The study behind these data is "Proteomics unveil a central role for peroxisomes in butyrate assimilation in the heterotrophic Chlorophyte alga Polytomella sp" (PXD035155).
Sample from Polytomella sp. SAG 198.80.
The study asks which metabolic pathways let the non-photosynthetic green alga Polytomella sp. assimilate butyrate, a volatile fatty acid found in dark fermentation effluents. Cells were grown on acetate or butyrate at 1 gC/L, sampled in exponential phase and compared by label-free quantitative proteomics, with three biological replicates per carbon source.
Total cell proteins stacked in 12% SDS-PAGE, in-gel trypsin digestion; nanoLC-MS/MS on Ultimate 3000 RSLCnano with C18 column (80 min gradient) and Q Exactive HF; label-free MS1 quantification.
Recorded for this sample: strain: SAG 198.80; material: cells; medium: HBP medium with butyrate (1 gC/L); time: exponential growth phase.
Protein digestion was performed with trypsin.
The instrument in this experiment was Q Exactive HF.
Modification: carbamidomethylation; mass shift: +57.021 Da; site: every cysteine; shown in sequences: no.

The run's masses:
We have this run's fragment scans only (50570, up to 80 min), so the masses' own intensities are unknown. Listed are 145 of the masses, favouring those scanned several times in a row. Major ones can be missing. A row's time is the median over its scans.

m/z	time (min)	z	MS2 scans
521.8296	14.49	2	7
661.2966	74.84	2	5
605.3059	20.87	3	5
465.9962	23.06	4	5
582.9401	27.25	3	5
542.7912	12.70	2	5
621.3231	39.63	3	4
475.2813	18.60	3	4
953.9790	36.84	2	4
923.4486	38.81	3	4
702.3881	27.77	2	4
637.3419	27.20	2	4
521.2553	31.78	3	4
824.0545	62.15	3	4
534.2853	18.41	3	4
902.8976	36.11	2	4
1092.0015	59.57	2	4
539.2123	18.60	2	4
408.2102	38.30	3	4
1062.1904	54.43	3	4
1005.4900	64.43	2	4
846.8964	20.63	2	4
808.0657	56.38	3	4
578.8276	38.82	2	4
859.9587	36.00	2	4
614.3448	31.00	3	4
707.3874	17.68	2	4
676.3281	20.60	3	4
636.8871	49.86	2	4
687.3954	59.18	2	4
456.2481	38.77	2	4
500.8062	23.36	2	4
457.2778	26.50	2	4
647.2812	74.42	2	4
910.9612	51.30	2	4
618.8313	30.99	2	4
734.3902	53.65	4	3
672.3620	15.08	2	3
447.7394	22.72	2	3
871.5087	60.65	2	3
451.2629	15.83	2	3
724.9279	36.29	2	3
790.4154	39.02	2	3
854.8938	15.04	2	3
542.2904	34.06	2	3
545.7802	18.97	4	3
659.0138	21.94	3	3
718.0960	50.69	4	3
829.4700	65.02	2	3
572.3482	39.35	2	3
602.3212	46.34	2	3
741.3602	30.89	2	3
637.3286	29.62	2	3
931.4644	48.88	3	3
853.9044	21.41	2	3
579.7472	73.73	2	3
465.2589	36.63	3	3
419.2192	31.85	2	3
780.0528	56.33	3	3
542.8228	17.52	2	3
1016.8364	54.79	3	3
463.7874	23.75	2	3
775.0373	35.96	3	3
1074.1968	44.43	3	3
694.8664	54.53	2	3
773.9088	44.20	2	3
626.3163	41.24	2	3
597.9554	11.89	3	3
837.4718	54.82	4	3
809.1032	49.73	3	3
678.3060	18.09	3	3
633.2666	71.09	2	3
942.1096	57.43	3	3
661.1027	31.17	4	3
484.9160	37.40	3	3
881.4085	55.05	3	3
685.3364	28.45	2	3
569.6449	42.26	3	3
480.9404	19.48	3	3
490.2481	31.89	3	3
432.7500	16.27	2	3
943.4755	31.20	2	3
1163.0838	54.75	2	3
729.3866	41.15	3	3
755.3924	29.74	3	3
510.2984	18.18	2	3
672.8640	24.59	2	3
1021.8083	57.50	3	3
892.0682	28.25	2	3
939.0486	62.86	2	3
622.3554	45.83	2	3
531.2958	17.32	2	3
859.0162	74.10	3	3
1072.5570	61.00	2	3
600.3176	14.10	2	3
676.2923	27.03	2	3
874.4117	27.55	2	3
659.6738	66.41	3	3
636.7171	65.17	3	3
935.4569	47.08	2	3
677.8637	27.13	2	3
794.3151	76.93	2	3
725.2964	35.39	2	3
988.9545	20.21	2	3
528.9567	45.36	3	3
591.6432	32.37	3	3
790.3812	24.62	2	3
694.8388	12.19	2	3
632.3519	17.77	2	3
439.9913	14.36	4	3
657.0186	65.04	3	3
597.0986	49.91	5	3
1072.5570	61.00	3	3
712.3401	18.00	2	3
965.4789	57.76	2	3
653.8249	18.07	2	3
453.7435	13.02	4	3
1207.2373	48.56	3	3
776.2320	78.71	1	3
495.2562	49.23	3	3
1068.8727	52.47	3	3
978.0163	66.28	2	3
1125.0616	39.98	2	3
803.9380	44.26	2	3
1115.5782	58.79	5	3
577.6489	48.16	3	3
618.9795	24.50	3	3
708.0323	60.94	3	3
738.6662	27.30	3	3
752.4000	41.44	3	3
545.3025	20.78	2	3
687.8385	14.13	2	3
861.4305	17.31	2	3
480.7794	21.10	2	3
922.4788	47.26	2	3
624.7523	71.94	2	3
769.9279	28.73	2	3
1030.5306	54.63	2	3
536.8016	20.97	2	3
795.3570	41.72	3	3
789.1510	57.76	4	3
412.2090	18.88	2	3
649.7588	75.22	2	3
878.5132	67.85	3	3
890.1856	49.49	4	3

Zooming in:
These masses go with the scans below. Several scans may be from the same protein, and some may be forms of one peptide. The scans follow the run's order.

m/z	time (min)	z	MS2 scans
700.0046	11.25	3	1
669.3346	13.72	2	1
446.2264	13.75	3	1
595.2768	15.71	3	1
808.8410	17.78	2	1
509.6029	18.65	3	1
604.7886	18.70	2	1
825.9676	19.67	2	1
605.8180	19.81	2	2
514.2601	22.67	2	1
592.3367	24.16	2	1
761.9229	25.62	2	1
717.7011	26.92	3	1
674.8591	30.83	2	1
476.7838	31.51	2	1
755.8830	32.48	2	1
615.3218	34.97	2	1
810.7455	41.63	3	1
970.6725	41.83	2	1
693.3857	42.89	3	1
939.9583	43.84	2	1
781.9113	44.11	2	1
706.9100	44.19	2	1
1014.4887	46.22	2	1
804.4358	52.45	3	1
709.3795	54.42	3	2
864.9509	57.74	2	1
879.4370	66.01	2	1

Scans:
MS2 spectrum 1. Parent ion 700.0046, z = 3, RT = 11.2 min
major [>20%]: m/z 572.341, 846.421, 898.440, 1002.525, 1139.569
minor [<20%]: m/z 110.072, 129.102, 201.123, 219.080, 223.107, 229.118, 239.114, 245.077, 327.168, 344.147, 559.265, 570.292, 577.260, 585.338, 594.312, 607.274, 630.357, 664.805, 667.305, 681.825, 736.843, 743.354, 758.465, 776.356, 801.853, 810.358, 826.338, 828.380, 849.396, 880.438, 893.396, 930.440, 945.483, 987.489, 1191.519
Proposed peptide: THTM(+15.99)SGGTGIHGVSETGVTPR - high
Source protein: Kinesin motor domain-containing protein (PPAR00522_LOCUS20136, A0A7S0VKL0, Polytomella parva)
Peak identities:
630.357	y6
846.421	y8
945.483	y9
1002.525	y10
1139.569	y11
570.292	y11^2
930.440	y19^2
239.114	b2
577.260	b12^2
776.356	b16-H2O^2
201.123	int. VT
110.072	Imm-H

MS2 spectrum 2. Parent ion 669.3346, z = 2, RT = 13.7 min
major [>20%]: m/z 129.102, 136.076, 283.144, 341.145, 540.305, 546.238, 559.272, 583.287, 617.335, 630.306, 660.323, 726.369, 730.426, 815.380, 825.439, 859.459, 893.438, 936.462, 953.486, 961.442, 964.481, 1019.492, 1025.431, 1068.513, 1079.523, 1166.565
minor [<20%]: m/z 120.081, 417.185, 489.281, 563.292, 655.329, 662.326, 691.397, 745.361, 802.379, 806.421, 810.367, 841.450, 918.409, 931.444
Proposed peptide: VAFCEIQADRK via the M+1 peak - very high
Source protein: XRRM domain-containing protein (PPAR00522_LOCUS3562, A0A6U0U6J6, Polytomella parva)
Peak identities:
489.281	y4
617.335	y5
730.426	y6
859.459	y7
1019.492	y8
1166.565	y9
129.102	y1-H2O
841.450	y7-H2O
660.323	p-NH3^2
120.081	Imm-F

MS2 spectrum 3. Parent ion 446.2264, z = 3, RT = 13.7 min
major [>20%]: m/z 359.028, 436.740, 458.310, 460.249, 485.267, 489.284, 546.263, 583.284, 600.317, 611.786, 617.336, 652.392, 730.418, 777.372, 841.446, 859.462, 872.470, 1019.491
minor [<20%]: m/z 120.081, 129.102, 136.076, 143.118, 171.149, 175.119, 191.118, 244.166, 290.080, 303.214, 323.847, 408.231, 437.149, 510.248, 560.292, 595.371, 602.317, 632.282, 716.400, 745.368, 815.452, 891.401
Proposed peptide: VAFCEIQADRK - very high
Source protein: XRRM domain-containing protein (PPAR00522_LOCUS3562, A0A6U0U6J6, Polytomella parva)
Peak identities:
303.214	y2
489.284	y4
617.336	y5
730.418	y6
859.462	y7
1019.491	y8
510.248	y8^2
129.102	y1-H2O
600.317	y5-NH3
841.446	y7-H2O
143.118	a2
290.080	int. CE
437.149	int. FCE
120.081	Imm-F

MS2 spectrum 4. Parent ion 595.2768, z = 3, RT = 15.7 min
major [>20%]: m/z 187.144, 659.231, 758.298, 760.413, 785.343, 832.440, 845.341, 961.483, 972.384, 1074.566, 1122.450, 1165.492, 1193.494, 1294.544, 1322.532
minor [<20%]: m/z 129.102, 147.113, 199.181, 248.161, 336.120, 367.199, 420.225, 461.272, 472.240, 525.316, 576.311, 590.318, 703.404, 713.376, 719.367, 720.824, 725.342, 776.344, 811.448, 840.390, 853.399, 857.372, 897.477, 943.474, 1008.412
Proposed peptide: TIEEREWDYNAETK - high
Source protein: CSN8/PSMD8/EIF3K domain-containing protein (PPAR00522_LOCUS17846, A0A6U0XYY1, Polytomella parva)
Peak identities:
147.113	y1
248.161	y2
725.342	y6
720.824	y11^2
785.343	y12^2
129.102	y1-H2O
776.344	y12-H2O^2
187.144	a2

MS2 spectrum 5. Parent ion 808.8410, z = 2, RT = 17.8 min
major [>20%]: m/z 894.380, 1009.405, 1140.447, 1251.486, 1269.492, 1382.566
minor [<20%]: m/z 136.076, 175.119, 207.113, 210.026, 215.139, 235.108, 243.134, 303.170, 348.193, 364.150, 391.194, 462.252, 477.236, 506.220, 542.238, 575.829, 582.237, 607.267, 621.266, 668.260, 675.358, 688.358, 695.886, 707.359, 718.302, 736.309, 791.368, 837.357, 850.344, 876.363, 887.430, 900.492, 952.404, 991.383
Proposed peptide: YAIEMDGTETDSER - very high
Source protein: 4-hydroxy-3-methylbut-2-en-1-yl diphosphate synthase (ferredoxin), chloroplastic (PPAR00522_LOCUS323, A0A7S0ULX5, Polytomella parva)
Peak identities:
175.119	y1
391.194	y3
506.220	y4
607.267	y5
736.309	y6
837.357	y7
894.380	y8
1009.405	y9
1140.447	y10
1269.492	y11
1382.566	y12
235.108	b2
348.193	b3
477.236	b4
718.302	y6-H2O
876.363	y8-H2O
1251.486	y11-H2O
207.113	a2
215.139	int. IE-CO
243.134	int. IE
136.076	Imm-Y

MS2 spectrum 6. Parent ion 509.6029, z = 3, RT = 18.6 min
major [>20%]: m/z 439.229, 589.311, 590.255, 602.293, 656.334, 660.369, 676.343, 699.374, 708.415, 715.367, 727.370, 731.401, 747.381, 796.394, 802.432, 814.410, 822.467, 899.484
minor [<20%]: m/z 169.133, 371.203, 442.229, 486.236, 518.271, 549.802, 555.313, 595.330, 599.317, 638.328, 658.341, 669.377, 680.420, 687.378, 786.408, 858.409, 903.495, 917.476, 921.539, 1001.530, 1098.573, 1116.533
Proposed peptide: IPSLSGPQASAFHSK - very high
Source protein: Transmembrane 9 superfamily member (PPAR00522_LOCUS17854, A0A7S0VFI0, Polytomella parva)
Peak identities:
371.203	y3
518.271	y4
589.311	y5
676.343	y6
747.381	y7
1116.533	y11
555.313	b6
658.341	y6-H2O
858.409	y8-NH3
638.328	b13-H2O^2

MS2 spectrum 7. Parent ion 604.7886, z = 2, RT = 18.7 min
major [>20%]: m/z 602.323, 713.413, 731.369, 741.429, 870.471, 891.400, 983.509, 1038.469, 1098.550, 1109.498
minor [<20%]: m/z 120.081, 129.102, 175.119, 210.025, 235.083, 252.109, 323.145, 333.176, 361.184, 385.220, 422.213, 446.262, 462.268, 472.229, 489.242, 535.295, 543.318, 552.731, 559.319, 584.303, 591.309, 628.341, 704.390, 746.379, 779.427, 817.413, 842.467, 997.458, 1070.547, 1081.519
Relative to scan 3, this peptide measures about 128.09 Da lighter. Shifted by that mass: that scan's y2 to 175.119 (y1 here), y4 to 361.184 (y3 here), y5 to 489.242 (y4 here), y6 to 602.323 (y5 here), y7 to 731.369 (y6 here).
Proposed peptide: VAFCEIQADR - very high
Source protein: XRRM domain-containing protein (PPAR00522_LOCUS3562, A0A6U0U6J6, Polytomella parva)
Peak identities:
175.119	y1
361.184	y3
489.242	y4
602.323	y5
731.369	y6
891.400	y7
1038.469	y8
1109.498	y9
120.081	Imm-F

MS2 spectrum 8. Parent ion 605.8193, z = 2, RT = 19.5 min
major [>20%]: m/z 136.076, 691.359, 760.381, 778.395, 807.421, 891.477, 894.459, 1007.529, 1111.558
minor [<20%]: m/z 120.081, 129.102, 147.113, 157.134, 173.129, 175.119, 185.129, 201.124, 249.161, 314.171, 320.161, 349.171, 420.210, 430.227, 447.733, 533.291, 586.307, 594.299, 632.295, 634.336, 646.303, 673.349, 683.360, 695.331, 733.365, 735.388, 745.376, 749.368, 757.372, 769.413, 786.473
Proposed peptide: VGYLSGTIASDK - very high
Source protein: V-type proton ATPase subunit a (PPAR00522_LOCUS18692, A0A7S0VDC6, Polytomella parva)
Peak identities:
147.113	y1
349.171	y3
420.210	y4
533.291	y5
634.336	y6
691.359	y7
778.395	y8
891.477	y9
1111.558	y11
320.161	b3
673.349	y7-H2O
760.381	y8-H2O
129.102	a2
157.134	int. IA-CO
173.129	int. LS-CO
185.129	int. IA
201.124	int. LS
136.076	Imm-Y

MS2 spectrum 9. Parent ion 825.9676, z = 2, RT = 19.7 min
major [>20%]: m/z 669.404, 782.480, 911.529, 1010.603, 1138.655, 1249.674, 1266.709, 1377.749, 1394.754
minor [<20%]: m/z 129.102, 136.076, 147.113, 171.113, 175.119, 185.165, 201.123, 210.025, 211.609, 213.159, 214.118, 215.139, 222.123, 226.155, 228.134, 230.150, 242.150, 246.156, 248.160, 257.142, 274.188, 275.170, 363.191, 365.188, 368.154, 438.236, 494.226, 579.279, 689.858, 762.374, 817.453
Proposed peptide: KQQQQVELPQGIVR - very high
Source protein: 4-hydroxy-3-methylbut-2-en-1-yl diphosphate synthase (ferredoxin), chloroplastic (PPAR00522_LOCUS323, A0A7S0ULX5, Polytomella parva)
Peak identities:
175.119	y1
274.188	y2
669.404	y6
782.480	y7
911.529	y8
1010.603	y9
1138.655	y10
1266.709	y11
1394.754	y12
1377.749	b12
1249.674	y11-NH3
817.453	p-NH3^2
171.113	int. GI
185.165	int. IV-CO
213.159	int. IV
228.134	int. QV

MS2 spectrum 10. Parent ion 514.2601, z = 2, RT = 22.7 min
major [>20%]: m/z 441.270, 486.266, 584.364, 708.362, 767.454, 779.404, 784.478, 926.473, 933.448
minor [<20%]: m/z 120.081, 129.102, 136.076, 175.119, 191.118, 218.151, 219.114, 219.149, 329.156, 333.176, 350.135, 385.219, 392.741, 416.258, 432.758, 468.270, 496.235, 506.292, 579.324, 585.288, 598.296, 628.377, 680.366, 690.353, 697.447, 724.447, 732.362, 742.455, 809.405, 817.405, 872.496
Proposed peptide: AFEIAYDAK - high
Source protein: CSN8/PSMD8/EIF3K domain-containing protein (PPAR00522_LOCUS17846, A0A6U0XYY1, Polytomella parva)
Peak identities:
218.151	y2
333.176	y3
496.235	y4
680.366	y6
809.405	y7
219.114	b2
129.102	y1-H2O
191.118	a2
120.081	Imm-F
136.076	Imm-Y

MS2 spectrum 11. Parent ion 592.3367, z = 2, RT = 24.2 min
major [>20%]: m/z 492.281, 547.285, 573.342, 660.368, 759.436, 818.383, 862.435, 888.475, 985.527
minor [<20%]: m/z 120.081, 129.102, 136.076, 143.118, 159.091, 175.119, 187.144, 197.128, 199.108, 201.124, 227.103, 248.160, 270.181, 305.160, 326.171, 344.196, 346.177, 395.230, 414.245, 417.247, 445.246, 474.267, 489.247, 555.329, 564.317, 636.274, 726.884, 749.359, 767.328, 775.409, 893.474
Proposed peptide: VVPEVIGVTDR - very high
Source protein: Kinesin motor domain-containing protein (PPAR00522_LOCUS20136, A0A7S0VKL0, Polytomella parva)
Peak identities:
175.119	y1
547.285	y5
660.368	y6
759.436	y7
888.475	y8
985.527	y9
197.128	int. VP
199.108	int. PE-CO
201.124	int. VT
227.103	int. PE
270.181	int. VIG
326.171	int. VPE

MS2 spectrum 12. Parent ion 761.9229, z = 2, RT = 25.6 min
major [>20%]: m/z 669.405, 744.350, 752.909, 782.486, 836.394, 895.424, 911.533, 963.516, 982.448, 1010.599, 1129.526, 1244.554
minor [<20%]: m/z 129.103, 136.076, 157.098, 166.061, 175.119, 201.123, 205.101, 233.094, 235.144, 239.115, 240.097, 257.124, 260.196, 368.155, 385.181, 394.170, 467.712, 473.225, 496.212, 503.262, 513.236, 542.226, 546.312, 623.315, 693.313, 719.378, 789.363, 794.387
Against scan 9, the neutral mass is about 128.09 Da lighter. Recurring here: scan 9's y1, y6, y7, y8 and y9.
Proposed peptide: QQQQVELPQGIVR - very high
Source protein: 4-hydroxy-3-methylbut-2-en-1-yl diphosphate synthase (ferredoxin), chloroplastic (PPAR00522_LOCUS323, A0A7S0ULX5, Polytomella parva)
Peak identities:
175.119	y1
669.405	y6
782.486	y7
911.533	y8
1010.599	y9
257.124	b2
385.181	b3
513.236	b4
239.115	b2-H2O
240.097	b2-NH3
368.155	b3-NH3
496.212	b4-NH3
752.909	p-H2O^2

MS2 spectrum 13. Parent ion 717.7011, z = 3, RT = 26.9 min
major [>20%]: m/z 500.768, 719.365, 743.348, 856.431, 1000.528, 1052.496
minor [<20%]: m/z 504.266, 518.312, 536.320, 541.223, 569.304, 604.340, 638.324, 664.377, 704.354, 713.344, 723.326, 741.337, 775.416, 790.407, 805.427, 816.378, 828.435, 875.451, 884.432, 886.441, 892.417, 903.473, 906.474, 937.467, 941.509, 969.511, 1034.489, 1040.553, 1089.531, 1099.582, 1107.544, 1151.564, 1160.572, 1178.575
Proposed peptide: HVVSIQGSEDVPQDEASLLK - high
Source protein: Uncharacterized protein (PPAR00522_LOCUS19181, A0A7S0VJK1, Polytomella parva)
Peak identities:
775.416	y7
903.473	y8
1000.528	y9
500.768	y9^2
1099.582	y10
536.320	b5
664.377	b6
937.467	b9
1052.496	b10
1151.564	b11
886.441	y8-NH3
856.431	y16-NH3^2
518.312	b5-H2O
790.407	b8-H2O
1034.489	b10-H2O
541.223	int. PQDEA

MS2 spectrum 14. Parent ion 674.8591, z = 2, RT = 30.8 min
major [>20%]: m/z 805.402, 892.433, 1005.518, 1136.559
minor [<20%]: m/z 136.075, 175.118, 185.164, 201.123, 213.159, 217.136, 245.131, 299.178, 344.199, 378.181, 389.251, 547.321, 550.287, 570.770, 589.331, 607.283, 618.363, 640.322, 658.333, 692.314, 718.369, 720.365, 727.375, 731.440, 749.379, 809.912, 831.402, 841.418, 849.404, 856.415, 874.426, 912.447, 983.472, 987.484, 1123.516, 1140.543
Proposed peptide: VLMLSSEAETLR - very high
Source protein: CSN8/PSMD8/EIF3K domain-containing protein (PPAR00522_LOCUS17846, A0A6U0XYY1, Polytomella parva)
Peak identities:
175.118	y1
389.251	y3
589.331	y5
718.369	y6
805.402	y7
892.433	y8
1005.518	y9
1136.559	y10
213.159	b2
344.199	b3
874.426	y8-H2O
185.164	a2
201.123	int. LS
217.136	int. LM-CO
245.131	int. LM

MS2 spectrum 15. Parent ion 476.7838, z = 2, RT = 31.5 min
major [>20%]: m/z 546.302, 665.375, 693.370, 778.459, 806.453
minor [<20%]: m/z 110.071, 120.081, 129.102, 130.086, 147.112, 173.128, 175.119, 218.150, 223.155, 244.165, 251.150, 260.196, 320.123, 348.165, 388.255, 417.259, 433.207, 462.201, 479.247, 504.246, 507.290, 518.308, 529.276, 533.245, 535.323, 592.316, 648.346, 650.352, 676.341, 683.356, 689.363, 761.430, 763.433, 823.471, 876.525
Proposed peptide: RLFEFLK - high
Source protein: 4-hydroxy-3-methylbut-2-en-1-yl diphosphate synthase (ferredoxin), chloroplastic (PPAR00522_LOCUS323, A0A7S0ULX5, Polytomella parva)
Peak identities:
147.112	y1
260.196	y2
417.259	b3
546.302	b4
693.370	b5
806.453	b6
129.102	y1-H2O
130.086	y1-NH3
529.276	b4-NH3
676.341	b5-NH3
518.308	a4
665.375	a5
778.459	a6
120.081	Imm-F
Likely interfering peptide: ANQVHIIDFGLAK, charge 3, m/z 475.93; its peaks: y2 218.150, y4 388.255, y5 535.323, y6 650.352, y7 763.433

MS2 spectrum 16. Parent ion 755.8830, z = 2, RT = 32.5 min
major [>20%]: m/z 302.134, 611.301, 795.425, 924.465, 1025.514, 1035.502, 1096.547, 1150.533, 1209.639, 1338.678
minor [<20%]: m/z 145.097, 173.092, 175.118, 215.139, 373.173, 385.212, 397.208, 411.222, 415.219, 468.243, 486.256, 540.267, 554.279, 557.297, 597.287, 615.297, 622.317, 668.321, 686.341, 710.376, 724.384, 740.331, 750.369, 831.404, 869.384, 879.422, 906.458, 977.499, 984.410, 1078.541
Proposed peptide: TAEIATEALAEYTK - very high
Source protein: XRRM domain-containing protein (PPAR00522_LOCUS3562, A0A6U0U6J6, Polytomella parva)
Peak identities:
411.222	y3
540.267	y4
611.301	y5
724.384	y6
795.425	y7
924.465	y8
1025.514	y9
1096.547	y10
1209.639	y11
1338.678	y12
173.092	b2
302.134	b3
415.219	b4
486.256	b5
906.458	y8-H2O
1078.541	y10-H2O
397.208	b4-H2O
468.243	b5-H2O
145.097	a2
373.173	int. ATEA

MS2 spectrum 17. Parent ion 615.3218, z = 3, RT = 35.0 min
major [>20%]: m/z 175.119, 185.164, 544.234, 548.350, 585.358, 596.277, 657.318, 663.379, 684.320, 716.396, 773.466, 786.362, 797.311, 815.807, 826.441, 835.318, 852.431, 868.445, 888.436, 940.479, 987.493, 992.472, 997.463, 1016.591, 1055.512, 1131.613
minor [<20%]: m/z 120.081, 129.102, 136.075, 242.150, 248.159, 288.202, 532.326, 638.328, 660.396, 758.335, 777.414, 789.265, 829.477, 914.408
Proposed peptide: EREEIEQTLMPLVEK - very high
Source protein: 4-hydroxy-3-methylbut-2-en-1-yl diphosphate synthase (ferredoxin), chloroplastic (PPAR00522_LOCUS323, A0A7S0ULX5, Polytomella parva)
Peak identities:
585.358	y5
716.396	y6
829.477	y7
544.234	b4
657.318	b5
786.362	b6
914.408	b7
129.102	y1-H2O
997.463	b8-H2O

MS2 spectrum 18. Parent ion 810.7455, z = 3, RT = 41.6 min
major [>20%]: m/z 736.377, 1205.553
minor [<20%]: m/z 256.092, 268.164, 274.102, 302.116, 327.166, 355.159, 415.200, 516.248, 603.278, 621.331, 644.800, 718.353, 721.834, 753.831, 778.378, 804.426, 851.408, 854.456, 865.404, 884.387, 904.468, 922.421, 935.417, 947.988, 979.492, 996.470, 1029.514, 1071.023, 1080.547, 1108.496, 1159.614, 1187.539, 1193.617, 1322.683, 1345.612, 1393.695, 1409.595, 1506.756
Proposed peptide: DGTVYSTVTLAELTKDPEVTYK - high
Source protein: 4-hydroxy-3-methylbut-2-en-1-yl diphosphate synthase (ferredoxin), chloroplastic (PPAR00522_LOCUS323, A0A7S0ULX5, Polytomella parva)
Peak identities:
736.377	y6
851.408	y7
979.492	y8
1080.547	y9
1193.617	y10
1322.683	y11
1393.695	y12
804.426	y14^2
904.468	y16^2
947.988	y17^2
1029.514	y18^2
274.102	b3
621.331	y5-H2O
256.092	b3-H2O
355.159	b4-H2O

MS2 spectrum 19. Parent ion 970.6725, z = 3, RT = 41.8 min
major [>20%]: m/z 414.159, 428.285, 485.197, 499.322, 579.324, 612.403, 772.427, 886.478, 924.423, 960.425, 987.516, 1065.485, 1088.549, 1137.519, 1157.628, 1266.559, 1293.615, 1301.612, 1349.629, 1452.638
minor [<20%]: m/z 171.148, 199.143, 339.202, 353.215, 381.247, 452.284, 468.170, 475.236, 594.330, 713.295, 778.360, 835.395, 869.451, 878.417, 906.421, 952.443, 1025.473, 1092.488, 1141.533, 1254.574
Proposed peptide: unassigned

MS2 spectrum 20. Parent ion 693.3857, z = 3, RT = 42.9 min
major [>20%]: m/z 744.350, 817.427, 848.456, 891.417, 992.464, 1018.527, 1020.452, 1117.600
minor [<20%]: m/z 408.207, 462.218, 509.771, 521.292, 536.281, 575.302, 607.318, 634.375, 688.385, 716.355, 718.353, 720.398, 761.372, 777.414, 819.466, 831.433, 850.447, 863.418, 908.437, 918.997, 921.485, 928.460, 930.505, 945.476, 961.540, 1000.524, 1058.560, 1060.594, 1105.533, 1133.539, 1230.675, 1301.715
Proposed peptide: LQDIGLHAIVPASELLSSSK - very high
Source protein: 4-hydroxy-3-methylbut-2-en-1-yl diphosphate synthase (ferredoxin), chloroplastic (PPAR00522_LOCUS323, A0A7S0ULX5, Polytomella parva)
Peak identities:
408.207	y4
521.292	y5
634.375	y6
850.447	y8
921.485	y9
1018.527	y10
509.771	y10^2
1117.600	y11
1230.675	y12
1301.715	y13
918.997	y18^2
777.414	b7
848.456	b8
961.540	b9
1060.594	b10
1000.524	y10-H2O
831.433	b8-NH3
Likely interfering peptide: RLEESEFELQELLGEEK, charge 3, m/z 693.35; its peaks: y4 462.218, y5 575.302, y6 688.385, b6 744.350, y7 817.427, b7 891.417, y8 945.476, b8 1020.452, y9 1058.560, b9 1133.539

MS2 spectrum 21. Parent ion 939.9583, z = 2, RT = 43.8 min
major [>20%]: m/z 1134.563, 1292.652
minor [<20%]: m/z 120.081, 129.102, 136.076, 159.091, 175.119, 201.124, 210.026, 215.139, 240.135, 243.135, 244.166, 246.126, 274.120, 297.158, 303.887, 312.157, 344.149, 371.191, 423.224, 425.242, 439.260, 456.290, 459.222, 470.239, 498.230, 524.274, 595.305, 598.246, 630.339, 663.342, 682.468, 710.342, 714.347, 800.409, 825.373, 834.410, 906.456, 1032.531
Proposed peptide: EISWAGTPVIDDATFEK - very high
Source protein: Uncharacterized protein (PPAR00522_LOCUS5648, A0A7S0UU72, Polytomella parva)
Peak identities:
423.224	y3
524.274	y4
595.305	y5
710.342	y6
825.373	y7
1134.563	y10
1292.652	y12
243.135	b2
129.102	y1-H2O
312.157	b3-H2O
498.230	b4-H2O
215.139	a2
201.124	int. IS
246.126	int. SW-CO
274.120	int. SW
344.149	int. IDD
425.242	int. PVID
120.081	Imm-F
159.091	Imm-W

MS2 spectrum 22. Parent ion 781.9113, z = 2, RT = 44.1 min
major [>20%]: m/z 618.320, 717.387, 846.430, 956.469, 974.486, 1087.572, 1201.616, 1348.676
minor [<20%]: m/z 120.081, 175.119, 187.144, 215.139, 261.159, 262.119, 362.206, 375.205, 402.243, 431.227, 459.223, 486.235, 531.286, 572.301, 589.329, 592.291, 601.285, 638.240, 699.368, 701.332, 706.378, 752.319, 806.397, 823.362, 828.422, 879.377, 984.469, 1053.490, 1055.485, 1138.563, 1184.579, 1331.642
Proposed peptide: TLFNLQEVSENIR - very high
Source protein: 4-hydroxy-3-methylbut-2-en-1-yl diphosphate synthase (ferredoxin), chloroplastic (PPAR00522_LOCUS323, A0A7S0ULX5, Polytomella parva)
Peak identities:
175.119	y1
402.243	y3
531.286	y4
618.320	y5
974.486	y8
1087.572	y9
1201.616	y10
1348.676	y11
215.139	b2
362.206	b3
589.329	b5
717.387	b6
846.430	b7
601.285	y5-NH3
699.368	y6-H2O
956.469	y8-H2O
1184.579	y10-NH3
1331.642	y11-NH3
459.223	b4-NH3
572.301	b5-NH3
828.422	b7-H2O
187.144	a2
261.159	int. LF
262.119	int. FN
120.081	Imm-F

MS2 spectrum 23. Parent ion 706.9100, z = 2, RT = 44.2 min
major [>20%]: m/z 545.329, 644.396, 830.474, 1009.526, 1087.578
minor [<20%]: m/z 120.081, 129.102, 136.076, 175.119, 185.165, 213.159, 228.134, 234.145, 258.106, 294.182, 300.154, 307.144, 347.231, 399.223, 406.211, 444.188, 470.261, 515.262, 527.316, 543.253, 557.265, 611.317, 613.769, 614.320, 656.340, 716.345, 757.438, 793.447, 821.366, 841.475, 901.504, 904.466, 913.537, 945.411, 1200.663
Proposed peptide: VLIGEAWVPTISK - very high
Source protein: V-type proton ATPase subunit a (PPAR00522_LOCUS18692, A0A7S0VDC6, Polytomella parva)
Peak identities:
234.145	y2
347.231	y3
545.329	y5
644.396	y6
830.474	y7
901.504	y8
1087.578	y10
1200.663	y11
213.159	b2
129.102	y1-H2O
527.316	y5-H2O
185.165	a2
300.154	int. IGE
399.223	int. PTIS
444.188	int. GEAW

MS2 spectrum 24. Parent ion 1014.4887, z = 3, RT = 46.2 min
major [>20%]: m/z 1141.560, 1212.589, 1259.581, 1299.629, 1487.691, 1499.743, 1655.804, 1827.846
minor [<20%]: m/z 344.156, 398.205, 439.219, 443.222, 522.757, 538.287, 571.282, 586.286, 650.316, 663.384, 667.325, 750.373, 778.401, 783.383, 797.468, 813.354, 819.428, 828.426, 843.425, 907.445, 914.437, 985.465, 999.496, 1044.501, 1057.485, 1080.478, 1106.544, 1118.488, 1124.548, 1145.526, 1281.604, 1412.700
Proposed peptide: TGANVGGCLVDGLGDGVSISAPHEDVEFLR - very high
Source protein: 4-hydroxy-3-methylbut-2-en-1-yl diphosphate synthase (ferredoxin), chloroplastic (PPAR00522_LOCUS323, A0A7S0ULX5, Polytomella parva)
Peak identities:
663.384	y5
778.401	y6
907.445	y7
1044.501	y8
522.757	y8^2
1141.560	y9
571.282	y9^2
1212.589	y10
1299.629	y11
650.316	y11^2
1412.700	y12
1499.743	y13
750.373	y13^2
1655.804	y15
828.426	y15^2
914.437	y17^2
999.496	y19^2
1106.544	y21^2
344.156	b4
443.222	b5
1124.548	y9-NH3
1281.604	y11-H2O
813.354	b9-NH3

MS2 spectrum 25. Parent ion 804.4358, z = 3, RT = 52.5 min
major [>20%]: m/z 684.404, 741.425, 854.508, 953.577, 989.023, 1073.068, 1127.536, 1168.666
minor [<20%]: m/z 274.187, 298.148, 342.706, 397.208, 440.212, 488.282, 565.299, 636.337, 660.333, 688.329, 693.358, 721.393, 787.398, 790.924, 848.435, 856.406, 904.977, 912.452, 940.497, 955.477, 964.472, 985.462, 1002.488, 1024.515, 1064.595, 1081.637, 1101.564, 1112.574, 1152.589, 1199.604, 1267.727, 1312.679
Proposed peptide: no confident match

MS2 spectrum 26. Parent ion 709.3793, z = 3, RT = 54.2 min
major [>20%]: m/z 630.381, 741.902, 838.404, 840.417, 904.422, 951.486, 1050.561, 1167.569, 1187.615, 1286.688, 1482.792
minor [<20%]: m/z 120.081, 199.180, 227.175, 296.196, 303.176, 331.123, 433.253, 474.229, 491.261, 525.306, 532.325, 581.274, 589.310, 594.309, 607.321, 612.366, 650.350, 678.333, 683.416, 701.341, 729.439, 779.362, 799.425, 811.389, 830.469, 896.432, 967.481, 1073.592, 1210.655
Proposed peptide: TNDVTLPVVHVIEFAAGTSR - high
Source protein: 4-hydroxy-3-methylbut-2-en-1-yl diphosphate synthase (ferredoxin), chloroplastic (PPAR00522_LOCUS323, A0A7S0ULX5, Polytomella parva)
Peak identities:
491.261	y5
838.404	y8
951.486	y9
1050.561	y10
1187.615	y11
594.309	y11^2
1286.688	y12
1482.792	y14
741.902	y14^2
331.123	b3
474.229	y5-NH3
296.196	int. PVV
433.253	int. PVVH
532.325	int. PVVHV
120.081	Imm-F

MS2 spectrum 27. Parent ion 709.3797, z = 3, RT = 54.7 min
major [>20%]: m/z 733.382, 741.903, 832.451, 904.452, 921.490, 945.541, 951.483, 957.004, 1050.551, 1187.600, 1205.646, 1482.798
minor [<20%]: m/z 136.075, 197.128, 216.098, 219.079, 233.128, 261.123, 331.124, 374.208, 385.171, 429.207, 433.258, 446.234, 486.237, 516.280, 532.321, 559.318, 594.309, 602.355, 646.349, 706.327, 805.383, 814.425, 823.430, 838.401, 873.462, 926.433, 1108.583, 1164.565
Same precursor as scan 26. The peaks in common include scan 26's b3, y8, y9, y10, y11, y11^2, y14 and y14^2.
Proposed peptide: TNDVTLPVVHVIEFAAGTSR - high
Source protein: 4-hydroxy-3-methylbut-2-en-1-yl diphosphate synthase (ferredoxin), chloroplastic (PPAR00522_LOCUS323, A0A7S0ULX5, Polytomella parva)
Peak identities:
838.401	y8
951.483	y9
1050.551	y10
1187.600	y11
594.309	y11^2
1482.798	y14
741.903	y14^2
216.098	b2
331.124	b3
921.490	b9-H2O
873.462	b17-H2O^2
197.128	int. PV
532.321	int. PVVHV

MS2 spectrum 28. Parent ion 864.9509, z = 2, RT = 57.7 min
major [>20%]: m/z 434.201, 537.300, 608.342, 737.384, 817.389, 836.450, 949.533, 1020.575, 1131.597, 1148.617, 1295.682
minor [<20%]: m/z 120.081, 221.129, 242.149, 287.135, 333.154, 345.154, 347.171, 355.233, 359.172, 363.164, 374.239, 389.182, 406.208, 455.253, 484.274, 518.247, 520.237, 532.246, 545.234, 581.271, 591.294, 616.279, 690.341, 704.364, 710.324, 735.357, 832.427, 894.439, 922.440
Proposed peptide: FTNAFQAIVEAYGVAK - very high
Source protein: V-type proton ATPase subunit a (PPAR00522_LOCUS18692, A0A7S0VDC6, Polytomella parva)
Peak identities:
374.239	y4
537.300	y5
608.342	y6
737.384	y7
836.450	y8
949.533	y9
1020.575	y10
1148.617	y11
1295.682	y12
363.164	b3
434.201	b4
581.271	b5
1131.597	y11-NH3
345.154	b3-H2O
221.129	a2
406.208	a4
287.135	int. TNA
333.154	int. NAF
347.171	int. AFQ
120.081	Imm-F

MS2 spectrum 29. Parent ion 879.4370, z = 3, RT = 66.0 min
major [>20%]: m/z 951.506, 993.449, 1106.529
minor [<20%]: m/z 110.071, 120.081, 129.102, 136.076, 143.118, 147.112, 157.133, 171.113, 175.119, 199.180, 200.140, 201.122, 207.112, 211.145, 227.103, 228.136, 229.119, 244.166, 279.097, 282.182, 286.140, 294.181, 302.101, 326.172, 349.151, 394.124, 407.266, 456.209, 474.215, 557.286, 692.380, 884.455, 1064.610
Proposed peptide: YGQEVTSDLLYDDAIASTVDAIFK via the M+2 peak - high
Source protein: Kinesin motor domain-containing protein (PPAR00522_LOCUS20136, A0A7S0VKL0, Polytomella parva)
Peak identities:
147.112	y1
294.181	y2
407.266	y3
951.506	y9
1064.610	y10
349.151	b3
993.449	b9
1106.529	b10
129.102	y1-H2O
201.122	int. VT
229.119	int. EV
279.097	int. YD
286.140	int. VDA
394.124	int. YDD
120.081	Imm-F
136.076	Imm-Y

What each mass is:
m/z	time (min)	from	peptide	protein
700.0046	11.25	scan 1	THTM(+15.99)SGGTGIHGVSETGVTPR	Kinesin motor domain-containing protein (A0A7S0VKL0)
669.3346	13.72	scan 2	VAFCEIQADRK via the M+1 peak	XRRM domain-containing protein (A0A6U0U6J6)
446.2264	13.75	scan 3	VAFCEIQADRK	XRRM domain-containing protein (A0A6U0U6J6)
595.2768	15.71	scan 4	TIEEREWDYNAETK	CSN8/PSMD8/EIF3K domain-containing protein (A0A6U0XYY1)
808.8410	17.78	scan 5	YAIEMDGTETDSER	4-hydroxy-3-methylbut-2-en-1-yl diphosphate synthase (ferredoxin), chloroplastic (A0A7S0ULX5)
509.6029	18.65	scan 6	IPSLSGPQASAFHSK	Transmembrane 9 superfamily member (A0A7S0VFI0)
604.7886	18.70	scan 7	VAFCEIQADR	XRRM domain-containing protein (A0A6U0U6J6)
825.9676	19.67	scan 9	KQQQQVELPQGIVR	4-hydroxy-3-methylbut-2-en-1-yl diphosphate synthase (ferredoxin), chloroplastic (A0A7S0ULX5)
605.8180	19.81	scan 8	VGYLSGTIASDK	V-type proton ATPase subunit a (A0A7S0VDC6)
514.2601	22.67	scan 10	AFEIAYDAK	CSN8/PSMD8/EIF3K domain-containing protein (A0A6U0XYY1)
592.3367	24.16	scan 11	VVPEVIGVTDR	Kinesin motor domain-containing protein (A0A7S0VKL0)
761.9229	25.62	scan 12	QQQQVELPQGIVR	4-hydroxy-3-methylbut-2-en-1-yl diphosphate synthase (ferredoxin), chloroplastic (A0A7S0ULX5)
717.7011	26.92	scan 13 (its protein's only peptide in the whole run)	HVVSIQGSEDVPQDEASLLK	Uncharacterized protein (A0A7S0VJK1) (rests on one peptide)
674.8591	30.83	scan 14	VLMLSSEAETLR	CSN8/PSMD8/EIF3K domain-containing protein (A0A6U0XYY1)
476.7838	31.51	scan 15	RLFEFLK	4-hydroxy-3-methylbut-2-en-1-yl diphosphate synthase (ferredoxin), chloroplastic (A0A7S0ULX5)
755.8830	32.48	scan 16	TAEIATEALAEYTK	XRRM domain-containing protein (A0A6U0U6J6)
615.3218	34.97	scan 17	EREEIEQTLMPLVEK	4-hydroxy-3-methylbut-2-en-1-yl diphosphate synthase (ferredoxin), chloroplastic (A0A7S0ULX5)
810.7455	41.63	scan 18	DGTVYSTVTLAELTKDPEVTYK	4-hydroxy-3-methylbut-2-en-1-yl diphosphate synthase (ferredoxin), chloroplastic (A0A7S0ULX5)
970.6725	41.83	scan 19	unlabelled	-
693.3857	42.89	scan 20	LQDIGLHAIVPASELLSSSK	4-hydroxy-3-methylbut-2-en-1-yl diphosphate synthase (ferredoxin), chloroplastic (A0A7S0ULX5)
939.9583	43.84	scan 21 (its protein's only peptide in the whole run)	EISWAGTPVIDDATFEK	Uncharacterized protein (A0A7S0UU72) (rests on one peptide)
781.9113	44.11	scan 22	TLFNLQEVSENIR	4-hydroxy-3-methylbut-2-en-1-yl diphosphate synthase (ferredoxin), chloroplastic (A0A7S0ULX5)
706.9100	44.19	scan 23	VLIGEAWVPTISK	V-type proton ATPase subunit a (A0A7S0VDC6)
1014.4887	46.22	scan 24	TGANVGGCLVDGLGDGVSISAPHEDVEFLR	4-hydroxy-3-methylbut-2-en-1-yl diphosphate synthase (ferredoxin), chloroplastic (A0A7S0ULX5)
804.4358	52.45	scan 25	unlabelled	-
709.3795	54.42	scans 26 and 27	TNDVTLPVVHVIEFAAGTSR	4-hydroxy-3-methylbut-2-en-1-yl diphosphate synthase (ferredoxin), chloroplastic (A0A7S0ULX5)
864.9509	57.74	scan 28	FTNAFQAIVEAYGVAK	V-type proton ATPase subunit a (A0A7S0VDC6)
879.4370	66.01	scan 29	YGQEVTSDLLYDDAIASTVDAIFK via the M+2 peak	Kinesin motor domain-containing protein (A0A7S0VKL0)

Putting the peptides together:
- Scans 1, 11 and 29: 3 peptides of Kinesin motor domain-containing protein (PPAR00522_LOCUS20136, A0A7S0VKL0, Polytomella parva). These scans cover residues 73-96, 113-133 and 208-218 of its 664 residues.
- Scans 2, 3, 7 and 16: 3 peptides of XRRM domain-containing protein (PPAR00522_LOCUS3562, A0A6U0U6J6, Polytomella parva). These scans cover residues 44-54 and 62-75 of its 156 residues.
- Scans 4, 10 and 14: 3 peptides of CSN8/PSMD8/EIF3K domain-containing protein (PPAR00522_LOCUS17846, A0A6U0XYY1, Polytomella parva). These scans cover residues 12-20 and 207-232 of its 271 residues.
- Scans 5, 9, 12, 15, 17, 18, 20, 22, 24, 26 and 27: 10 peptides of 4-hydroxy-3-methylbut-2-en-1-yl diphosphate synthase (ferredoxin), chloroplastic (PPAR00522_LOCUS323, A0A7S0ULX5, Polytomella parva). These scans cover residues 164-178, 366-387, 428-447, 469-496, 523-549, 556-585 and 613-625 of its 701 residues.
- Scans 8, 23 and 28: 3 peptides of V-type proton ATPase subunit a (PPAR00522_LOCUS18692, A0A7S0VDC6, Polytomella parva). These scans cover residues 188-199, 337-349 and 389-404 of its 868 residues.